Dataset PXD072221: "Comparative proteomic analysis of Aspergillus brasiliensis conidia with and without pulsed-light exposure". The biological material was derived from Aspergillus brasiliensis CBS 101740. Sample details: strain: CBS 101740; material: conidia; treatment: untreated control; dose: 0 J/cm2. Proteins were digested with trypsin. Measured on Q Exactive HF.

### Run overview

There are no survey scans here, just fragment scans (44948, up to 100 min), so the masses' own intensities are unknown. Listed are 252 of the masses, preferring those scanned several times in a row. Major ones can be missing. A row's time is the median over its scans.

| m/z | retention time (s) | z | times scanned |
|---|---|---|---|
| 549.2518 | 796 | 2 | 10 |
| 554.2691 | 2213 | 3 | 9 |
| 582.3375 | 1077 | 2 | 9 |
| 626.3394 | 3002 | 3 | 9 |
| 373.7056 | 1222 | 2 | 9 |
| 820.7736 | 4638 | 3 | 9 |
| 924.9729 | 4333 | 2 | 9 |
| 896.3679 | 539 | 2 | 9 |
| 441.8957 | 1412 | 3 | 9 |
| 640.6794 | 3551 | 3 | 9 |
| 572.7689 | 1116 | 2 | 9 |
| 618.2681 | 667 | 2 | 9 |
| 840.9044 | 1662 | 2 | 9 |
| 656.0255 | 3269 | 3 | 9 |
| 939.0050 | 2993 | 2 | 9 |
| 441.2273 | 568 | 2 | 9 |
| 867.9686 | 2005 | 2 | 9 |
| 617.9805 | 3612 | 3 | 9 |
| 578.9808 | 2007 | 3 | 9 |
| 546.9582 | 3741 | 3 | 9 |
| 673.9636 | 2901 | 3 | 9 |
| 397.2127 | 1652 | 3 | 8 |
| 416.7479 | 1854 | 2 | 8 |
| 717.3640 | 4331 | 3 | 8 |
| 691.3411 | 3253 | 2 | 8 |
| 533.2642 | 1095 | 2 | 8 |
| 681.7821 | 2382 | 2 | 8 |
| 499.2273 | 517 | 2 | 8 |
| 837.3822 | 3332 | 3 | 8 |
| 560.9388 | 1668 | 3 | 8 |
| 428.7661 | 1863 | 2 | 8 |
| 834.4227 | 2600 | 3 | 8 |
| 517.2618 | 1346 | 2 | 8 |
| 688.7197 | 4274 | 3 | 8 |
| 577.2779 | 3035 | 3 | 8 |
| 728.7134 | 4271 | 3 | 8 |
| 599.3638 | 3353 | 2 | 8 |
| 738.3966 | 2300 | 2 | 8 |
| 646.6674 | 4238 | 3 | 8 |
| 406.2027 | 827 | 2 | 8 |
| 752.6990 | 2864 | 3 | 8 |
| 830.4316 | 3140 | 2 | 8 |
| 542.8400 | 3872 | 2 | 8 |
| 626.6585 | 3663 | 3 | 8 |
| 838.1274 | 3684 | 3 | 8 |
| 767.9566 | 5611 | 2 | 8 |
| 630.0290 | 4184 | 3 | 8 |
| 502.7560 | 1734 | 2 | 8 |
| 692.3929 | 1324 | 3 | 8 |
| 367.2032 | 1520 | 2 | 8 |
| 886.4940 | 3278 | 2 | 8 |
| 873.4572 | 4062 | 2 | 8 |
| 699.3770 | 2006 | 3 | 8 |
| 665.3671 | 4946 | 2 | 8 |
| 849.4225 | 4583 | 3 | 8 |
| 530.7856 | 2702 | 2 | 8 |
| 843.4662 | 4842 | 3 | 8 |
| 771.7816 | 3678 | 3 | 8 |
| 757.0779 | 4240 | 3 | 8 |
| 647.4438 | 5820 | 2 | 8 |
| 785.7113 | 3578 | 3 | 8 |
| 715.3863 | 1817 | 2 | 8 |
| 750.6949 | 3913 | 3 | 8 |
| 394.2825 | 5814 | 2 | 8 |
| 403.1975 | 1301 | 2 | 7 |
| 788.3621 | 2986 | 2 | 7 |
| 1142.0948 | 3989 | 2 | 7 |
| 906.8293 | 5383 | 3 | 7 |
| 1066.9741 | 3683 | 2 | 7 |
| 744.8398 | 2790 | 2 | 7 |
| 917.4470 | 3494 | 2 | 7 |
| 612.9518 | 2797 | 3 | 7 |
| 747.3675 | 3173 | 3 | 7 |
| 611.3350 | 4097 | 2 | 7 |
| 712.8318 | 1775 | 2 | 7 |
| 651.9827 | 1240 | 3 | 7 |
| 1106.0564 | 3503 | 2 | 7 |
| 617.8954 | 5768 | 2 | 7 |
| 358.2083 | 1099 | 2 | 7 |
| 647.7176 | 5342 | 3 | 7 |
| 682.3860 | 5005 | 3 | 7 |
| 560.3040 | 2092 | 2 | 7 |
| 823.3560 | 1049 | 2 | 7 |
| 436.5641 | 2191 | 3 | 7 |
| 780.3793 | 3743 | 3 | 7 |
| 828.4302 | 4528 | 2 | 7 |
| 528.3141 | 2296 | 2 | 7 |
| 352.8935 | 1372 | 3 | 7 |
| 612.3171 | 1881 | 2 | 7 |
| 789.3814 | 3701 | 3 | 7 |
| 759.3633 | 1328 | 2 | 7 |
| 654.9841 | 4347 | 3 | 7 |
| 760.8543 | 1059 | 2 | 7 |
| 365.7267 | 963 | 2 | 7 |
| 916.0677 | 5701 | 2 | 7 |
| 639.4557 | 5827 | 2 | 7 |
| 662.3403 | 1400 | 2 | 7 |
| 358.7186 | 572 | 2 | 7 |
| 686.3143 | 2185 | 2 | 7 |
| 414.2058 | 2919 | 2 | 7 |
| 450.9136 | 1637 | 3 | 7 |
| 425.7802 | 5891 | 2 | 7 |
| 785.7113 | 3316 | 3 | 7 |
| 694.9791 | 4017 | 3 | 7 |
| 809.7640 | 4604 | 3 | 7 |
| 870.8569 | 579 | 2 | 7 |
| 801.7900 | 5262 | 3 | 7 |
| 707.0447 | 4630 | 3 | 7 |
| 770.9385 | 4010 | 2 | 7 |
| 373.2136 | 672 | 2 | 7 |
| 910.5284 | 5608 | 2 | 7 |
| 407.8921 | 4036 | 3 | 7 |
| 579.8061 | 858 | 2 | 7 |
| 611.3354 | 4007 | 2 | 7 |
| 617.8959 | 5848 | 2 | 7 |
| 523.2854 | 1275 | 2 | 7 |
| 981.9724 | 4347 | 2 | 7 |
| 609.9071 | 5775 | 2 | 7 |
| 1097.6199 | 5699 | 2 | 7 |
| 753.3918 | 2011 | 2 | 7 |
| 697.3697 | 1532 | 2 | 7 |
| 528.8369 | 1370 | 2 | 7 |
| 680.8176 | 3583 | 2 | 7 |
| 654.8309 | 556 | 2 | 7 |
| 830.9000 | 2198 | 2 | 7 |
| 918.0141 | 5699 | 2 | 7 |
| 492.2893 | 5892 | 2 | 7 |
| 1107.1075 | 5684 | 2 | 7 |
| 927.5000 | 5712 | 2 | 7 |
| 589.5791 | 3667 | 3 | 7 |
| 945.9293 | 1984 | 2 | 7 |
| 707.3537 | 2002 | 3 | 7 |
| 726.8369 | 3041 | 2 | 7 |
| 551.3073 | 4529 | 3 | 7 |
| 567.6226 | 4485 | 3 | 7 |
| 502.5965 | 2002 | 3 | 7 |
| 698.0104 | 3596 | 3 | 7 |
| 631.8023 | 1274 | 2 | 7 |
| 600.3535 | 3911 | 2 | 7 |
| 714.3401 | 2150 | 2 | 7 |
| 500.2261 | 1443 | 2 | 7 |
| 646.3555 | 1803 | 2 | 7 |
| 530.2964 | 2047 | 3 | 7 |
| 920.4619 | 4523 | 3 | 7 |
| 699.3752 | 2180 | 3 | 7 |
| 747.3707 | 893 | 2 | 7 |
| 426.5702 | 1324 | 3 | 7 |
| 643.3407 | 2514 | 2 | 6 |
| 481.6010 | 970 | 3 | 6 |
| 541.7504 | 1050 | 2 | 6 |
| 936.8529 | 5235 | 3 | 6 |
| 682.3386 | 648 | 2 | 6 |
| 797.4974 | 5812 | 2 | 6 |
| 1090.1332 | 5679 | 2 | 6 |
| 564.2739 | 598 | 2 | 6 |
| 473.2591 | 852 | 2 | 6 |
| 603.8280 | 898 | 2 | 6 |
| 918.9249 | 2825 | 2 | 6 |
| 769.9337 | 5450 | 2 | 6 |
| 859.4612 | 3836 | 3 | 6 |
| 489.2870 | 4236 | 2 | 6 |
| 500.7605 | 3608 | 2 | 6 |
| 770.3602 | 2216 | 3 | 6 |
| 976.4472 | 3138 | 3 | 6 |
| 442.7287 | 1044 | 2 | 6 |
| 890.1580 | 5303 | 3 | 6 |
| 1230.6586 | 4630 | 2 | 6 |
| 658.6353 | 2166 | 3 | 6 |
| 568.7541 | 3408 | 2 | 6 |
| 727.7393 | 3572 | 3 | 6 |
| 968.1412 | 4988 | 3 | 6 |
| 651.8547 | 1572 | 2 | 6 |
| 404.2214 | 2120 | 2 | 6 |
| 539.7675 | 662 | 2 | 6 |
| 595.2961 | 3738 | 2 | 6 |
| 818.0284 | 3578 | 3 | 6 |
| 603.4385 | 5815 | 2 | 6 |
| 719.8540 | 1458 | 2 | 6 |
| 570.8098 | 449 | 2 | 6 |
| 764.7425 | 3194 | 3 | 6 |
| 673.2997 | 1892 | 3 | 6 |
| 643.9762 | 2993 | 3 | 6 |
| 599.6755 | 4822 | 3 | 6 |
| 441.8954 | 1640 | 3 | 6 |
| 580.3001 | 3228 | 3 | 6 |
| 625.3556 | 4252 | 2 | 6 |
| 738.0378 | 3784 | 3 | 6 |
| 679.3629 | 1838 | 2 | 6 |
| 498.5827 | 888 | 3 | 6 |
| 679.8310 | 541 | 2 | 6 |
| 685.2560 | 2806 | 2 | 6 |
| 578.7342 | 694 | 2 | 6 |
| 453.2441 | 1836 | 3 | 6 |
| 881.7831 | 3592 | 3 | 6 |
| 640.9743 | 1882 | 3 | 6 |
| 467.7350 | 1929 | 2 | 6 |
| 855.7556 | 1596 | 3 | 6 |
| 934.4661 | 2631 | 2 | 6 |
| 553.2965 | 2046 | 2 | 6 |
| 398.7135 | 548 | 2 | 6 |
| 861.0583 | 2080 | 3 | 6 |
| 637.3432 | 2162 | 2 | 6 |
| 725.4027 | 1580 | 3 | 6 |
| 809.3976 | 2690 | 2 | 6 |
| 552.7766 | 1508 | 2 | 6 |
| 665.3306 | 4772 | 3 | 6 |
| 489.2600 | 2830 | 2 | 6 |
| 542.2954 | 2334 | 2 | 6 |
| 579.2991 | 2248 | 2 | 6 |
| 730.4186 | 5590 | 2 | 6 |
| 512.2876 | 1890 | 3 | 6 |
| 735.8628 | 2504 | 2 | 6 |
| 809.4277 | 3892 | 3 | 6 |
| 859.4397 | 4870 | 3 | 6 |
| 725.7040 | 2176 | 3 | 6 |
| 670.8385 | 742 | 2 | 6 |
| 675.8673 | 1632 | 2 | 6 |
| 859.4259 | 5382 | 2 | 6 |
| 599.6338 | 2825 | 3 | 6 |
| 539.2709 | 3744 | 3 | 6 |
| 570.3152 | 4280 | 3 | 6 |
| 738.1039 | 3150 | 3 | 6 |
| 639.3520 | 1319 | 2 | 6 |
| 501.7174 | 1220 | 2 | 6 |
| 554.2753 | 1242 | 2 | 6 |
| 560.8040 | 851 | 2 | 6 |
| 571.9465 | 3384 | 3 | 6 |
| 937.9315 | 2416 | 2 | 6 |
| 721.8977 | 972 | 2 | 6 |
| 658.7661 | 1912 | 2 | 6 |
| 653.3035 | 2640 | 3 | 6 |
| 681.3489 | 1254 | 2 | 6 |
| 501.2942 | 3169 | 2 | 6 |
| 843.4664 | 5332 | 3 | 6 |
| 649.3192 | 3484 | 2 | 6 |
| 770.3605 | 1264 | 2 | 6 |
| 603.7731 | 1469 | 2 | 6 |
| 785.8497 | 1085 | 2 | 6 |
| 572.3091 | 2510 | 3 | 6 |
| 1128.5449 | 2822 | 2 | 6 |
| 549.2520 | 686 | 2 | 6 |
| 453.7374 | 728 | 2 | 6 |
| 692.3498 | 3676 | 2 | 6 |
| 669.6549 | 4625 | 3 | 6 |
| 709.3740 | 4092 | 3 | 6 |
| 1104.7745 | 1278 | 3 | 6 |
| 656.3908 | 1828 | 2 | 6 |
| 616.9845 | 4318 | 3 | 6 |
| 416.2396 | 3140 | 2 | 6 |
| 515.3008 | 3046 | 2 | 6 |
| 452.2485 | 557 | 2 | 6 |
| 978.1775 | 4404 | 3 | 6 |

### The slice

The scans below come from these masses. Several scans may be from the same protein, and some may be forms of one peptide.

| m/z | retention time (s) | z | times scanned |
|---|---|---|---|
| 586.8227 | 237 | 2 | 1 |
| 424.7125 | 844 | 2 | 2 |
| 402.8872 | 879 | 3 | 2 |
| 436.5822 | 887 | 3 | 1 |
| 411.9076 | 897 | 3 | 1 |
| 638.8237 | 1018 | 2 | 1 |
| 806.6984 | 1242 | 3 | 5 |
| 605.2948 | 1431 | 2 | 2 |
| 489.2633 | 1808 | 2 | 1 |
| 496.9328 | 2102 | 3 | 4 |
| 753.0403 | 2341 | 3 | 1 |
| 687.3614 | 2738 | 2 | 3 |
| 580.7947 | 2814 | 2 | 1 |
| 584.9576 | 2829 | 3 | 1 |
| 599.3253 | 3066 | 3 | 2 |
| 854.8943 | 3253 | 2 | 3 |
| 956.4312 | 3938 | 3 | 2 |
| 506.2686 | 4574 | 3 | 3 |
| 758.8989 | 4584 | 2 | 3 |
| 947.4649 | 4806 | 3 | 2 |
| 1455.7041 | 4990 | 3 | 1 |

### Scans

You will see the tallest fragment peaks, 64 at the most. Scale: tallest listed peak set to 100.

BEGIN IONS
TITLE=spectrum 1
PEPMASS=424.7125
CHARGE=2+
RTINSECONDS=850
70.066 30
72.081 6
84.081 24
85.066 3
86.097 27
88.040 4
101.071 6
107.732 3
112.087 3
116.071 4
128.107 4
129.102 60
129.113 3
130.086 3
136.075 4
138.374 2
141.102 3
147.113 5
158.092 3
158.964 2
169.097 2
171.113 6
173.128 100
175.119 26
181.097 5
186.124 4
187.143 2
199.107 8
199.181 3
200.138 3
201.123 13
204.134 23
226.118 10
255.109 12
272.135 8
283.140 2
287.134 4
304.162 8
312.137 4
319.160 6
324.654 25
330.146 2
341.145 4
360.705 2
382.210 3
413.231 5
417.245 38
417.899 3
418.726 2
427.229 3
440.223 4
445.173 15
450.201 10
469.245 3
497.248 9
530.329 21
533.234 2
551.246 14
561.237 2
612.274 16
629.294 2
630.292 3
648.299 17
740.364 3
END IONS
Call: TVPTMDGK
Est. probability: 99%
Peak identities: y1 147.113 | y2 204.134 | y3 319.160 | y4 450.201 | y5 551.246 | y6 648.299 | y6++ 324.654 | b2 201.123 | y1-H2O 129.102 | y1-NH3 130.086 | y2-H2O 186.124 | y5-H2O 533.234 | y6-H2O 630.292 | a2 173.128 | int(PTM-H2O) 312.137 | int(PTM) 330.146 | int(PTMD) 445.173 | immonium P 70.066 | immonium V 72.081 | immonium K-NH3 84.081 | immonium D 88.040
Likely also present: DRPAGDKLLER [z=3] - y1 175.119 | b2 272.135 | y2 304.162 | y3 417.245 | b4 440.223 | b5 497.248 | y4 530.329 | b6 612.274 | b7 740.364

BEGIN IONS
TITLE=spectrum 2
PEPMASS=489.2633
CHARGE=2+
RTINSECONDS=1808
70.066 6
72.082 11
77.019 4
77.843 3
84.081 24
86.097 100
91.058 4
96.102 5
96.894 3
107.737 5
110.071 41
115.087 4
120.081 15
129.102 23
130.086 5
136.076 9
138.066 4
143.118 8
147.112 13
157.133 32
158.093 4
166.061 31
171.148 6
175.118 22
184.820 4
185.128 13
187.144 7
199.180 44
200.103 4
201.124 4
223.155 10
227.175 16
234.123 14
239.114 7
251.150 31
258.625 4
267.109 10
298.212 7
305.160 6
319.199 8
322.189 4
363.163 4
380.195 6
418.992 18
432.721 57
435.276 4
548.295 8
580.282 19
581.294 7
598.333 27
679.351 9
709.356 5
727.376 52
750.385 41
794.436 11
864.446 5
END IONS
Call: IHEYLFR
Est. probability: 99%
Peak identities: y1 175.118 | y2 322.189 | y3 435.276 | y4 598.333 | y5 727.376 | y6 864.446 | y6++ 432.721 | b2 251.150 | b3 380.195 | y1-NH3 158.093 | y2-NH3 305.160 | y5-H2O 709.356 | a2 223.155 | int(HE-CO) 239.114 | int(HE) 267.109 | immonium L/I 86.097 | immonium H 110.071 | immonium F 120.081 | immonium Y 136.076

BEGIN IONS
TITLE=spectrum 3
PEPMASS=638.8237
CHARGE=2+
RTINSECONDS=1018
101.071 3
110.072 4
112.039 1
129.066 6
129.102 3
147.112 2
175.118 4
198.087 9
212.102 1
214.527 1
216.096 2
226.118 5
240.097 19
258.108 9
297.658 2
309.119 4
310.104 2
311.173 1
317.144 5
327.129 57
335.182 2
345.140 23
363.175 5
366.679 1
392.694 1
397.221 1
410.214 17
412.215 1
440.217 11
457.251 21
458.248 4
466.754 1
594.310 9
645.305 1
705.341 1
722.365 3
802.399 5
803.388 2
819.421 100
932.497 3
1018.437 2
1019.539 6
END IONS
Call: [+42.0106]-SQSIPQHPGQR
Est. probability: 99%
Peak identities: y1 175.118 | y4 457.251 | y5 594.310 | y5++ 297.658 | y6 722.365 | y7 819.421 | y7++ 410.214 | y8 932.497 | y8++ 466.754 | y9 1019.539 | b2 258.108 | b3 345.140 | y6-NH3 705.341 | y8-NH3++ 458.248 | b2-H2O 240.097 | b3-H2O 327.129 | b4-H2O 440.217 | a3 317.144 | int(QS-H2O) 198.087 | int(QS) 216.096 | int(PQ) 226.118 | int(PQH) 363.175 | int(PQHPGQ) 645.305 | immonium Q 101.071 | immonium H 110.072

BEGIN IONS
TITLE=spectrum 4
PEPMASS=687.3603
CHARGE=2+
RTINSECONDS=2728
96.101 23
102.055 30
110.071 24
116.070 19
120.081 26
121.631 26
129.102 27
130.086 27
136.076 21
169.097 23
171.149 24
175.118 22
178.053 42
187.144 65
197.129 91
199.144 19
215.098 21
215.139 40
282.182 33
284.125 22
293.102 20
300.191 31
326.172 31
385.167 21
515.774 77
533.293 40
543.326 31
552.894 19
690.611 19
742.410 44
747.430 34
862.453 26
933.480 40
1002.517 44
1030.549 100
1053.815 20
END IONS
Call: not identified

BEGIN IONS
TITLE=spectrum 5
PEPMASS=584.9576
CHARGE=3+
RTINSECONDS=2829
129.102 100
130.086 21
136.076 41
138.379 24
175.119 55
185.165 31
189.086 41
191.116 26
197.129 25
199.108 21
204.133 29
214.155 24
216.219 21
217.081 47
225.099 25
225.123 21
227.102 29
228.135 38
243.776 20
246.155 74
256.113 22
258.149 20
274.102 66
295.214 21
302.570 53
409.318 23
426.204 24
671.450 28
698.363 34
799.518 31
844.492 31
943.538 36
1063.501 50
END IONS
Call: SEGVAFVTYTHISDAR
Est. probability: 90%
Peak identities: y1 175.119 | y2 246.155 | y6 698.363 | y9 1063.501 | b2 217.081 | b3 274.102 | b5-H2O 426.204 | a2 189.086 | int(GVA) 228.135 | immonium Y 136.076

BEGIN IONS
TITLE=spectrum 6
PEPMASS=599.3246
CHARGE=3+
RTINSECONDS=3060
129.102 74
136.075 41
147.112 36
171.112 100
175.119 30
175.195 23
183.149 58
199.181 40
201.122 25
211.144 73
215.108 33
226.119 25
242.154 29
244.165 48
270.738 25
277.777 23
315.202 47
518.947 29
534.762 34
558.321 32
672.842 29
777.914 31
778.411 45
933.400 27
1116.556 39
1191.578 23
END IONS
Call: IGAPLVEEGSWVKDAPK
Est. probability: 99%
Peak identities: y1 147.112 | y2 244.165 | y3 315.202 | y5 558.321 | y10 1116.556 | y12++ 672.842 | y14++ 777.914 | b2 171.112 | y1-H2O 129.102 | int(GAP) 226.119 | y14++ iso1 778.411

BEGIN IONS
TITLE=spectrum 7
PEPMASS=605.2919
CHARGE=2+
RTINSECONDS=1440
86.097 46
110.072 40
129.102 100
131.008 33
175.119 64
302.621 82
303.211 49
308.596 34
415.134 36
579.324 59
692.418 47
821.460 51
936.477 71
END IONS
Call: GSEDELFEKR
Est. probability: 99%
Peak identities: y1 175.119 | y2 303.211 | y4 579.324 | y5 692.418 | y6 821.460 | y7 936.477 | immonium L/I 86.097

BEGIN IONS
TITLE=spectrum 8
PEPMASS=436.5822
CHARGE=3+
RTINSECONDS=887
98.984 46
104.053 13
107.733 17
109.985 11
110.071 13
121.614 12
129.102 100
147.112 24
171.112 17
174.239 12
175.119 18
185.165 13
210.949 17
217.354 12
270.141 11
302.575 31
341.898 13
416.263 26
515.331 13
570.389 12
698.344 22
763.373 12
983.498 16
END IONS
Call: KVPTALADHVEK
Est. probability: 90%
Peak identities: y1 147.112 | y6 698.344 | y9 983.498 | y1-H2O 129.102 | immonium H 110.071

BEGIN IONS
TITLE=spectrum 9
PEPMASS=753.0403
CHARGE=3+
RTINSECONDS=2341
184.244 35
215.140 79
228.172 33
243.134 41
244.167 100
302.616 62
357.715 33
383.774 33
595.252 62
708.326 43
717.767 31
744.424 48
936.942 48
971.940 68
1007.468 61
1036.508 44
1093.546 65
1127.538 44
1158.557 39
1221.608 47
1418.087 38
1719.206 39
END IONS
Call: IEDNVHVTQQGYENLTTAPK
Est. probability: 90%
Peak identities: y2 244.167 | y7 744.424 | y10 1093.546 | b2 243.134 | b6 708.326 | b9 1036.508 | b11 1221.608 | b18++ 1007.468 | a2 215.140

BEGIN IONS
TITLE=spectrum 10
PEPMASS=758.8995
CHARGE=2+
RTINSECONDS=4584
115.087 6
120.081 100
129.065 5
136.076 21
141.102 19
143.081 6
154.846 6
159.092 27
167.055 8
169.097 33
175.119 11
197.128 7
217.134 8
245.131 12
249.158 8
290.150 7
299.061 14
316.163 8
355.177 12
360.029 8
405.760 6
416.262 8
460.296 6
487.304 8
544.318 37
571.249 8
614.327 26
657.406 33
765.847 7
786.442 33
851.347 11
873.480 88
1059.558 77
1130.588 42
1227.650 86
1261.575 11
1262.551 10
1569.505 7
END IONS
Call: AAFPAWSELGALQR
Est. probability: 99%
Peak identities: y1 175.119 | y3 416.262 | y4 487.304 | y5 544.318 | y6 657.406 | y7 786.442 | y8 873.480 | y9 1059.558 | y10 1130.588 | y11 1227.650 | y11++ 614.327 | b2 143.081 | b3 290.150 | a2 115.087 | int(GA) 129.065 | int(PA-CO) 141.102 | int(PA) 169.097 | int(FP-CO) 217.134 | int(FP) 245.131 | int(AFP) 316.163 | int(PAW) 355.177 | int(PAWSE) 571.249 | immonium F 120.081 | immonium W 159.092

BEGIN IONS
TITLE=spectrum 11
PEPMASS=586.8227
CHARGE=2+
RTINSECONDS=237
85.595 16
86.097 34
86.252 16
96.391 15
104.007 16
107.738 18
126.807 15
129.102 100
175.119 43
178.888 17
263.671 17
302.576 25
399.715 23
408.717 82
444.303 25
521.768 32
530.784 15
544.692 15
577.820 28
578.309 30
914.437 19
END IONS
Call: not identified

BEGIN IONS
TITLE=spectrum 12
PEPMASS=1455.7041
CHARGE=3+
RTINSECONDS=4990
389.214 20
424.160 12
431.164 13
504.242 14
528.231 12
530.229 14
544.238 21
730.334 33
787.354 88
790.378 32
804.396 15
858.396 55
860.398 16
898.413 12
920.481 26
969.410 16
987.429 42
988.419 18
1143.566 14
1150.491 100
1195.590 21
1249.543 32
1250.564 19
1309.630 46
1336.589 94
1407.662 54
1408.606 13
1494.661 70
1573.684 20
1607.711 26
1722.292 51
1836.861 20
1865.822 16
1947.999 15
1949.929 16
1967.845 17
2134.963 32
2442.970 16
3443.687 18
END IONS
Call: LFINGEFVPSISGSKFDLYNPATEELSASVYEAGPEDVDR as its M+2 isotope
Est. probability: 90%
Peak identities: y3 389.214 | y4 504.242 | y6 730.334 | y7 787.354 | y8 858.396 | y9 987.429 | y10 1150.491 | y11 1249.543 | y12 1336.589 | y14 1494.661 | y17 1865.822 | y20 2134.963 | y29++ 1573.684 | y32++ 1722.292 | b8 920.481 | y9-H2O 969.410 | y16-NH3++ 860.398 | y34-NH3++ 1836.861 | b7-NH3 804.396 | int(PATEE) 528.231

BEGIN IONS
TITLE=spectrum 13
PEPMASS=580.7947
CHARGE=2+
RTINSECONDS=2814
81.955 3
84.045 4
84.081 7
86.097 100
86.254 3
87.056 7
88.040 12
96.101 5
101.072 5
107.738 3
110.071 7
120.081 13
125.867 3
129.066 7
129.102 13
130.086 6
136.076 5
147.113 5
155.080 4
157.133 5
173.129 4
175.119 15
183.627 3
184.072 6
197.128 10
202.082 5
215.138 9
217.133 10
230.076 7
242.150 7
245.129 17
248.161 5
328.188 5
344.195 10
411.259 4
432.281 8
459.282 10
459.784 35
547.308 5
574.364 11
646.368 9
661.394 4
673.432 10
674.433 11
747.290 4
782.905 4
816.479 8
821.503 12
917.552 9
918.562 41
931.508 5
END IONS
Call: NDDGLVDLATK
Est. probability: 99%
Peak identities: y1 147.113 | y2 248.161 | y4 432.281 | y5 547.308 | y8 816.479 | y9 931.508 | b2 230.076 | y1-H2O 129.102 | y1-NH3 130.086 | a1 87.056 | a2 202.082 | int(LVD) 328.188 | immonium K-NH3 84.081 | immonium L/I 86.097 | immonium D 88.040

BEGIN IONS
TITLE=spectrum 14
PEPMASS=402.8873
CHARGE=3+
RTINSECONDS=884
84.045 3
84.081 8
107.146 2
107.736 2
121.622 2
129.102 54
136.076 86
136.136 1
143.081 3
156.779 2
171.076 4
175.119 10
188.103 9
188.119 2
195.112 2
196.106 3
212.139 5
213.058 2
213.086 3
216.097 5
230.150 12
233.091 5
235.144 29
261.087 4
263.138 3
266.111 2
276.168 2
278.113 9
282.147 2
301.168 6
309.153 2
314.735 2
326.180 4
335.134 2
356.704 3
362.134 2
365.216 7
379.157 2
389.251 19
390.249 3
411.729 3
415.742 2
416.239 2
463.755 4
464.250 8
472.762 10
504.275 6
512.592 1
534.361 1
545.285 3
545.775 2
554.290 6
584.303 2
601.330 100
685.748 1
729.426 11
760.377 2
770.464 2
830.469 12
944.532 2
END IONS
Call: VYNTKPDLTR
Est. probability: 99%
Peak identities: y1 175.119 | y2 276.168 | y3 389.251 | y4 504.275 | y5 601.330 | y5++ 301.168 | y6 729.426 | y6++ 365.216 | y7 830.469 | y7++ 415.742 | y8 944.532 | y8++ 472.762 | y9++ 554.290 | b2 263.138 | y5-NH3 584.303 | y6-NH3++ 356.704 | y8-H2O++ 463.755 | y8-NH3++ 464.250 | y9-H2O++ 545.285 | y9-NH3++ 545.775 | a2 235.144 | int(NT-CO) 188.103 | int(TK-H2O) 212.139 | int(PD) 213.086 | int(NT) 216.097 | int(TK) 230.150 | int(YN) 278.113 | immonium K-NH3 84.081 | immonium Y 136.076 | y7++ iso1 416.239

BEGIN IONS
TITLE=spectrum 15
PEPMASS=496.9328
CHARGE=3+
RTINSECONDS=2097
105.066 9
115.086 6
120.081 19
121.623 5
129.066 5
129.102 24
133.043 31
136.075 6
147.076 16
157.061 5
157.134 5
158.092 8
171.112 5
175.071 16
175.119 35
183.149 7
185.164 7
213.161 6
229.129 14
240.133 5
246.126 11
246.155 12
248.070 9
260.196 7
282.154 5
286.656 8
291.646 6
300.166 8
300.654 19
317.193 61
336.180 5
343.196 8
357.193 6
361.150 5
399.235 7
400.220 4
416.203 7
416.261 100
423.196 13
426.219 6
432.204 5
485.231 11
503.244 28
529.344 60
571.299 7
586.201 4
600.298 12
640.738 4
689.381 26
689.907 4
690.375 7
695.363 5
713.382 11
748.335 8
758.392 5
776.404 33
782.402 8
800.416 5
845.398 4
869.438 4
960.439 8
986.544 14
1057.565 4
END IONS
Call: SSEKAPLSC[+57.0215]LVAAR
Est. probability: 99%
Peak identities: y1 175.119 | y2 246.155 | y3 317.193 | y4 416.261 | y5 529.344 | y6 689.381 | y7 776.404 | y9 986.544 | b2 175.071 | b4 432.204 | b5 503.244 | b6 600.298 | b6++ 300.654 | b7 713.382 | b7++ 357.193 | b8 800.416 | b9 960.439 | y1-NH3 158.092 | y2-NH3 229.129 | y3-NH3 300.166 | y4-NH3 399.235 | y7-H2O 758.392 | b2-H2O 157.061 | b5-H2O 485.231 | b6-H2O++ 291.646 | b7-H2O 695.363 | b8-H2O 782.402 | a2 147.076 | int(VA) 171.112 | int(LV-CO) 185.164 | int(LV) 213.161 | int(SC[+57.0215]) 248.070 | immonium C(cam) 133.043

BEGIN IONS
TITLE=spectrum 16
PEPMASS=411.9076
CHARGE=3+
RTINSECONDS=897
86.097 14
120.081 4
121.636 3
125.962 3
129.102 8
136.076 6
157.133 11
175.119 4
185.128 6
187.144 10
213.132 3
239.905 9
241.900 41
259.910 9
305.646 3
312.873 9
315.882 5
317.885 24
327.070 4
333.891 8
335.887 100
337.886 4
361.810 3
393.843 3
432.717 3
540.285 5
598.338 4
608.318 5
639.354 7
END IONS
Against scan 2, the neutral mass is about 256.19 Da heavier. Recurring here: scan 2's y1, y4 and y6++.
Call: KKIHEYLFR
Est. probability: 90%
Peak identities: y1 175.119 | y4 598.338 | y6++ 432.717 | b2++ 129.102 | immonium L/I 86.097 | immonium F 120.081 | immonium Y 136.076

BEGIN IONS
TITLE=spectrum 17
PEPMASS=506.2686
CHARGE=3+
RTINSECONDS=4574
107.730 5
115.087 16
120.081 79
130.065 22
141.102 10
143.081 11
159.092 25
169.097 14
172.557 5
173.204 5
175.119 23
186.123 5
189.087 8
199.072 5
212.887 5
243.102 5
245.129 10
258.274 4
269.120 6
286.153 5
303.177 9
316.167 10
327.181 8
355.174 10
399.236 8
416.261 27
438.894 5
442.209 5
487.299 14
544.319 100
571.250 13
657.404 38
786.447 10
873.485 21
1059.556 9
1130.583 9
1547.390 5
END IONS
Same neutral mass as scan 10, at another charge and at about the same time. The peaks in common include that scan's y3, y4, y5, y6, y7, y8, y9 and y10.
Call: AAFPAWSELGALQR
Est. probability: 99%
Peak identities: y1 175.119 | y2 303.177 | y3 416.261 | y4 487.299 | y5 544.319 | y6 657.404 | y7 786.447 | y8 873.485 | y9 1059.556 | y10 1130.583 | b2 143.081 | y2-NH3 286.153 | y3-NH3 399.236 | a2 115.087 | int(PA-CO) 141.102 | int(PA) 169.097 | int(FP) 245.129 | int(AFP) 316.167 | int(PAW) 355.174 | int(PAWS) 442.209 | int(PAWSE) 571.250 | immonium F 120.081 | immonium W 159.092

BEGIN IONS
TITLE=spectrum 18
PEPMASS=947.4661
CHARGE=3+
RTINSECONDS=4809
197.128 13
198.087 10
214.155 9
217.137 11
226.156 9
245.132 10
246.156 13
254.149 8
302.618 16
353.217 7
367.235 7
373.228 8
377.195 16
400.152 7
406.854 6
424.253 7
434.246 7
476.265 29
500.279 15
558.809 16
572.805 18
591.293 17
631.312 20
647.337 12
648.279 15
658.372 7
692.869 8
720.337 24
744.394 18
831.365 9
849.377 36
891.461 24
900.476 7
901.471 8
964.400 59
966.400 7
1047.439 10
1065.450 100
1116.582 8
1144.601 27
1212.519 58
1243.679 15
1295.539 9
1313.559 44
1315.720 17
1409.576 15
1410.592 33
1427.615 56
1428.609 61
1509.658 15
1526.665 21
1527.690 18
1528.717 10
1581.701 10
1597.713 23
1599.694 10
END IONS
Call: LMKEEIFGPVVAVNTFTDEEDVMAR
Est. probability: 99%
Peak identities: y2 246.156 | y3 377.195 | y4 476.265 | y5 591.293 | y6 720.337 | y7 849.377 | y8 964.400 | y9 1065.450 | y10 1212.519 | y11 1313.559 | y12 1427.615 | y13 1526.665 | y14 1597.713 | b2 245.132 | b3 373.228 | b5 631.312 | b6 744.394 | b7 891.461 | b10 1144.601 | b10++ 572.805 | b11 1243.679 | y7-H2O 831.365 | y9-H2O 1047.439 | y11-H2O 1295.539 | y11-H2O++ 648.279 | y12-NH3 1410.592 | y13-NH3 1509.658 | a2 217.137 | int(PV) 197.128 | int(GPV) 254.149 | int(GPVV) 353.217 | int(PVVA) 367.235 | y12 iso1 1428.609

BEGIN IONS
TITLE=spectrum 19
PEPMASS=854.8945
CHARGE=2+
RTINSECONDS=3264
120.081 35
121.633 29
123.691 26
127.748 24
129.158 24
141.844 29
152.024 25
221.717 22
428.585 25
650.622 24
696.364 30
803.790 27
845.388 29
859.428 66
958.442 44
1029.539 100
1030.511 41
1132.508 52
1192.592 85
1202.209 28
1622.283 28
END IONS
Call: ANDSEYGLYASVYTR
Est. probability: 90%
Peak identities: y6 696.364 | y7 859.428 | y9 1029.539 | y10 1192.592

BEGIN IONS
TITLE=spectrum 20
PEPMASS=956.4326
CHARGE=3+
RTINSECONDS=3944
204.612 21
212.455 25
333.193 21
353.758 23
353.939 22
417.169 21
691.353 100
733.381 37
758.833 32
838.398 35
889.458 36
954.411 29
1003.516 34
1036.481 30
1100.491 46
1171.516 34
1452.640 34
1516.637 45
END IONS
Call: KFEAGTVGVNC[+57.0215]TSPTM[+15.9949]AFDM[+15.9949]PFGGWK
Est. probability: 90%
Peak identities: y2 333.193 | y6 691.353 | y7 838.398 | y9 1100.491 | y10 1171.516 | y13 1516.637 | y13++ 758.833 | b7 733.381 | b10 1003.516 | y9-CH4SO 1036.481

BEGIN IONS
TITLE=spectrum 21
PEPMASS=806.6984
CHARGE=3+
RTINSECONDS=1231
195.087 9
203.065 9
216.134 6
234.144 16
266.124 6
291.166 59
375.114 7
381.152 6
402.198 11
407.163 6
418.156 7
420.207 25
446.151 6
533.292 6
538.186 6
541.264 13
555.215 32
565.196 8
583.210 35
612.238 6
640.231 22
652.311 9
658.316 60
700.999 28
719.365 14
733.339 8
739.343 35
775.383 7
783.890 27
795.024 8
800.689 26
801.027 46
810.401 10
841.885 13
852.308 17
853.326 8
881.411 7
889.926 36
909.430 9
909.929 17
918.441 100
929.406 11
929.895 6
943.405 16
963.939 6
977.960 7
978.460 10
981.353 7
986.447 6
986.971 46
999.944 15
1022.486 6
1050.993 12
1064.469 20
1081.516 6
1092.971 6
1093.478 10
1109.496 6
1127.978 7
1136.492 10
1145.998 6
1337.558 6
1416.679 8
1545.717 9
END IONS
Call: SDDGAHGPDEKLDRDNYIQ[+0.9840]GSK
Est. probability: 99%
Peak identities: y2 234.144 | y3 291.166 | y4 420.207 | y5 533.292 | y7 810.401 | y9 1081.516 | y9++ 541.264 | y12++ 719.365 | y13++ 783.890 | y15++ 889.926 | y16++ 918.441 | y17++ 986.971 | y18++ 1022.486 | y19++ 1050.993 | y19+++ 700.999 | y20+++ 739.343 | b2 203.065 | b4 375.114 | b5 446.151 | b6 583.210 | b7 640.231 | b9 852.308 | b10 981.353 | b13 1337.558 | b17++ 943.405 | b18++ 999.944 | b19++ 1064.469 | b20++ 1092.971 | b21++ 1136.492 | y2-H2O 216.134 | y4-H2O 402.198 | y13-NH3++ 775.383 | y15-NH3++ 881.411 | y16-H2O++ 909.430 | y16-NH3++ 909.929 | y17-H2O++ 977.960 | y17-NH3++ 978.460 | b6-H2O 565.196 | b21-NH3++ 1127.978 | a5 418.156 | a6 555.215 | a7 612.238 | parent-H2O+++ 800.689 | parent-NH3+++ 801.027 | int(HG) 195.087 | int(GAH) 266.124 | int(DGAH) 381.152 | int(HGPD) 407.163 | b20++ iso1 1093.478

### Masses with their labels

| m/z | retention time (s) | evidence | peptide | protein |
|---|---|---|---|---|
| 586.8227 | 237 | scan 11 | not assigned | - |
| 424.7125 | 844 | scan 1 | TVPTMDGK | Peptidase M20 dimerisation domain-containing protein (A0A1L9U3D3) |
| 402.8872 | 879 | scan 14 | VYNTKPDLTR | Peptidase M20 dimerisation domain-containing protein (A0A1L9U3D3) |
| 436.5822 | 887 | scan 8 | KVPTALADHVEK | Acetyl-CoA hydrolase (A0A1L9UJ45) |
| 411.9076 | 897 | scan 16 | KKIHEYLFR | Plectin/eS10 N-terminal domain-containing protein (A0A1L9UNZ4) |
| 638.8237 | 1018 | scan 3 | [+42.0106]-SQSIPQHPGQR | aldehyde dehydrogenase (NAD(+)) (A0A1L9U790) |
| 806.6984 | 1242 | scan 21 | SDDGAHGPDEKLDRDNYIQ[+0.9840]GSK | Peptidase M20 dimerisation domain-containing protein (A0A1L9U3D3) |
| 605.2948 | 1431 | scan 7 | GSEDELFEKR | Probable Xaa-Pro aminopeptidase PEPP (A0A1L9U7G4) |
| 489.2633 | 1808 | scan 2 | IHEYLFR | Plectin/eS10 N-terminal domain-containing protein (A0A1L9UNZ4) |
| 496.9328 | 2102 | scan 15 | SSEKAPLSC[+57.0215]LVAAR | aldehyde dehydrogenase (NAD(+)) (A0A1L9U790) |
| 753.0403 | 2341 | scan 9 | IEDNVHVTQQGYENLTTAPK | Probable Xaa-Pro aminopeptidase PEPP (A0A1L9U7G4) |
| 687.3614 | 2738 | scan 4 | not assigned | - |
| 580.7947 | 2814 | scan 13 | NDDGLVDLATK | Probable Xaa-Pro aminopeptidase PEPP (A0A1L9U7G4) |
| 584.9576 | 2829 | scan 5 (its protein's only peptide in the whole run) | SEGVAFVTYTHISDAR | RRM domain-containing protein (A0A1L9U8A6) (rests on one peptide) |
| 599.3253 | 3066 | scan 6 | IGAPLVEEGSWVKDAPK | Saccharopine dehydrogenase [NAD(+), L-lysine-forming] (A0A1L9UWK4) |
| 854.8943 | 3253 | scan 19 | ANDSEYGLYASVYTR | aldehyde dehydrogenase (NAD(+)) (A0A1L9U790) |
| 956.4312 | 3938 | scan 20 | KFEAGTVGVNC[+57.0215]TSPTM[+15.9949]AFDM[+15.9949]PFGGWK | aldehyde dehydrogenase (NAD(+)) (A0A1L9U790) |
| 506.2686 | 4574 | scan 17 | AAFPAWSELGALQR | aldehyde dehydrogenase (NAD(+)) (A0A1L9U790) |
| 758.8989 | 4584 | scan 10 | AAFPAWSELGALQR | aldehyde dehydrogenase (NAD(+)) (A0A1L9U790) |
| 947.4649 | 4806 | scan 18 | LMKEEIFGPVVAVNTFTDEEDVMAR | aldehyde dehydrogenase (NAD(+)) (A0A1L9U790) |
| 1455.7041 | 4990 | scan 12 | LFINGEFVPSISGSKFDLYNPATEELSASVYEAGPEDVDR as its M+2 isotope | aldehyde dehydrogenase (NAD(+)) (A0A1L9U790) |

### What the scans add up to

- Scans 1, 14 and 21: 3 peptides of Peptidase M20 dimerisation domain-containing protein (ASPBRDRAFT_164186, A0A1L9U3D3). These scans cover residues 311-318, 372-381 and 410-431 of its 443 residues.
- Scans 2 and 16: 2 peptides of Plectin/eS10 N-terminal domain-containing protein (ASPBRDRAFT_205502, A0A1L9UNZ4). These scans cover residues 28-36 of its 173 residues.
- Scans 3, 10, 12, 15, 17, 18, 19 and 20: 7 peptides of aldehyde dehydrogenase (NAD(+)) (ASPBRDRAFT_33923, A0A1L9U790). These scans cover residues 2-12, 19-58, 65-78, 185-198, 388-427 and 438-463 of its 489 residues.
- Scans 7, 9 and 13: 3 peptides of Probable Xaa-Pro aminopeptidase PEPP (ASPBRDRAFT_135871, A0A1L9U7G4). These scans cover residues 245-255, 337-346 and 437-456 of its 466 residues.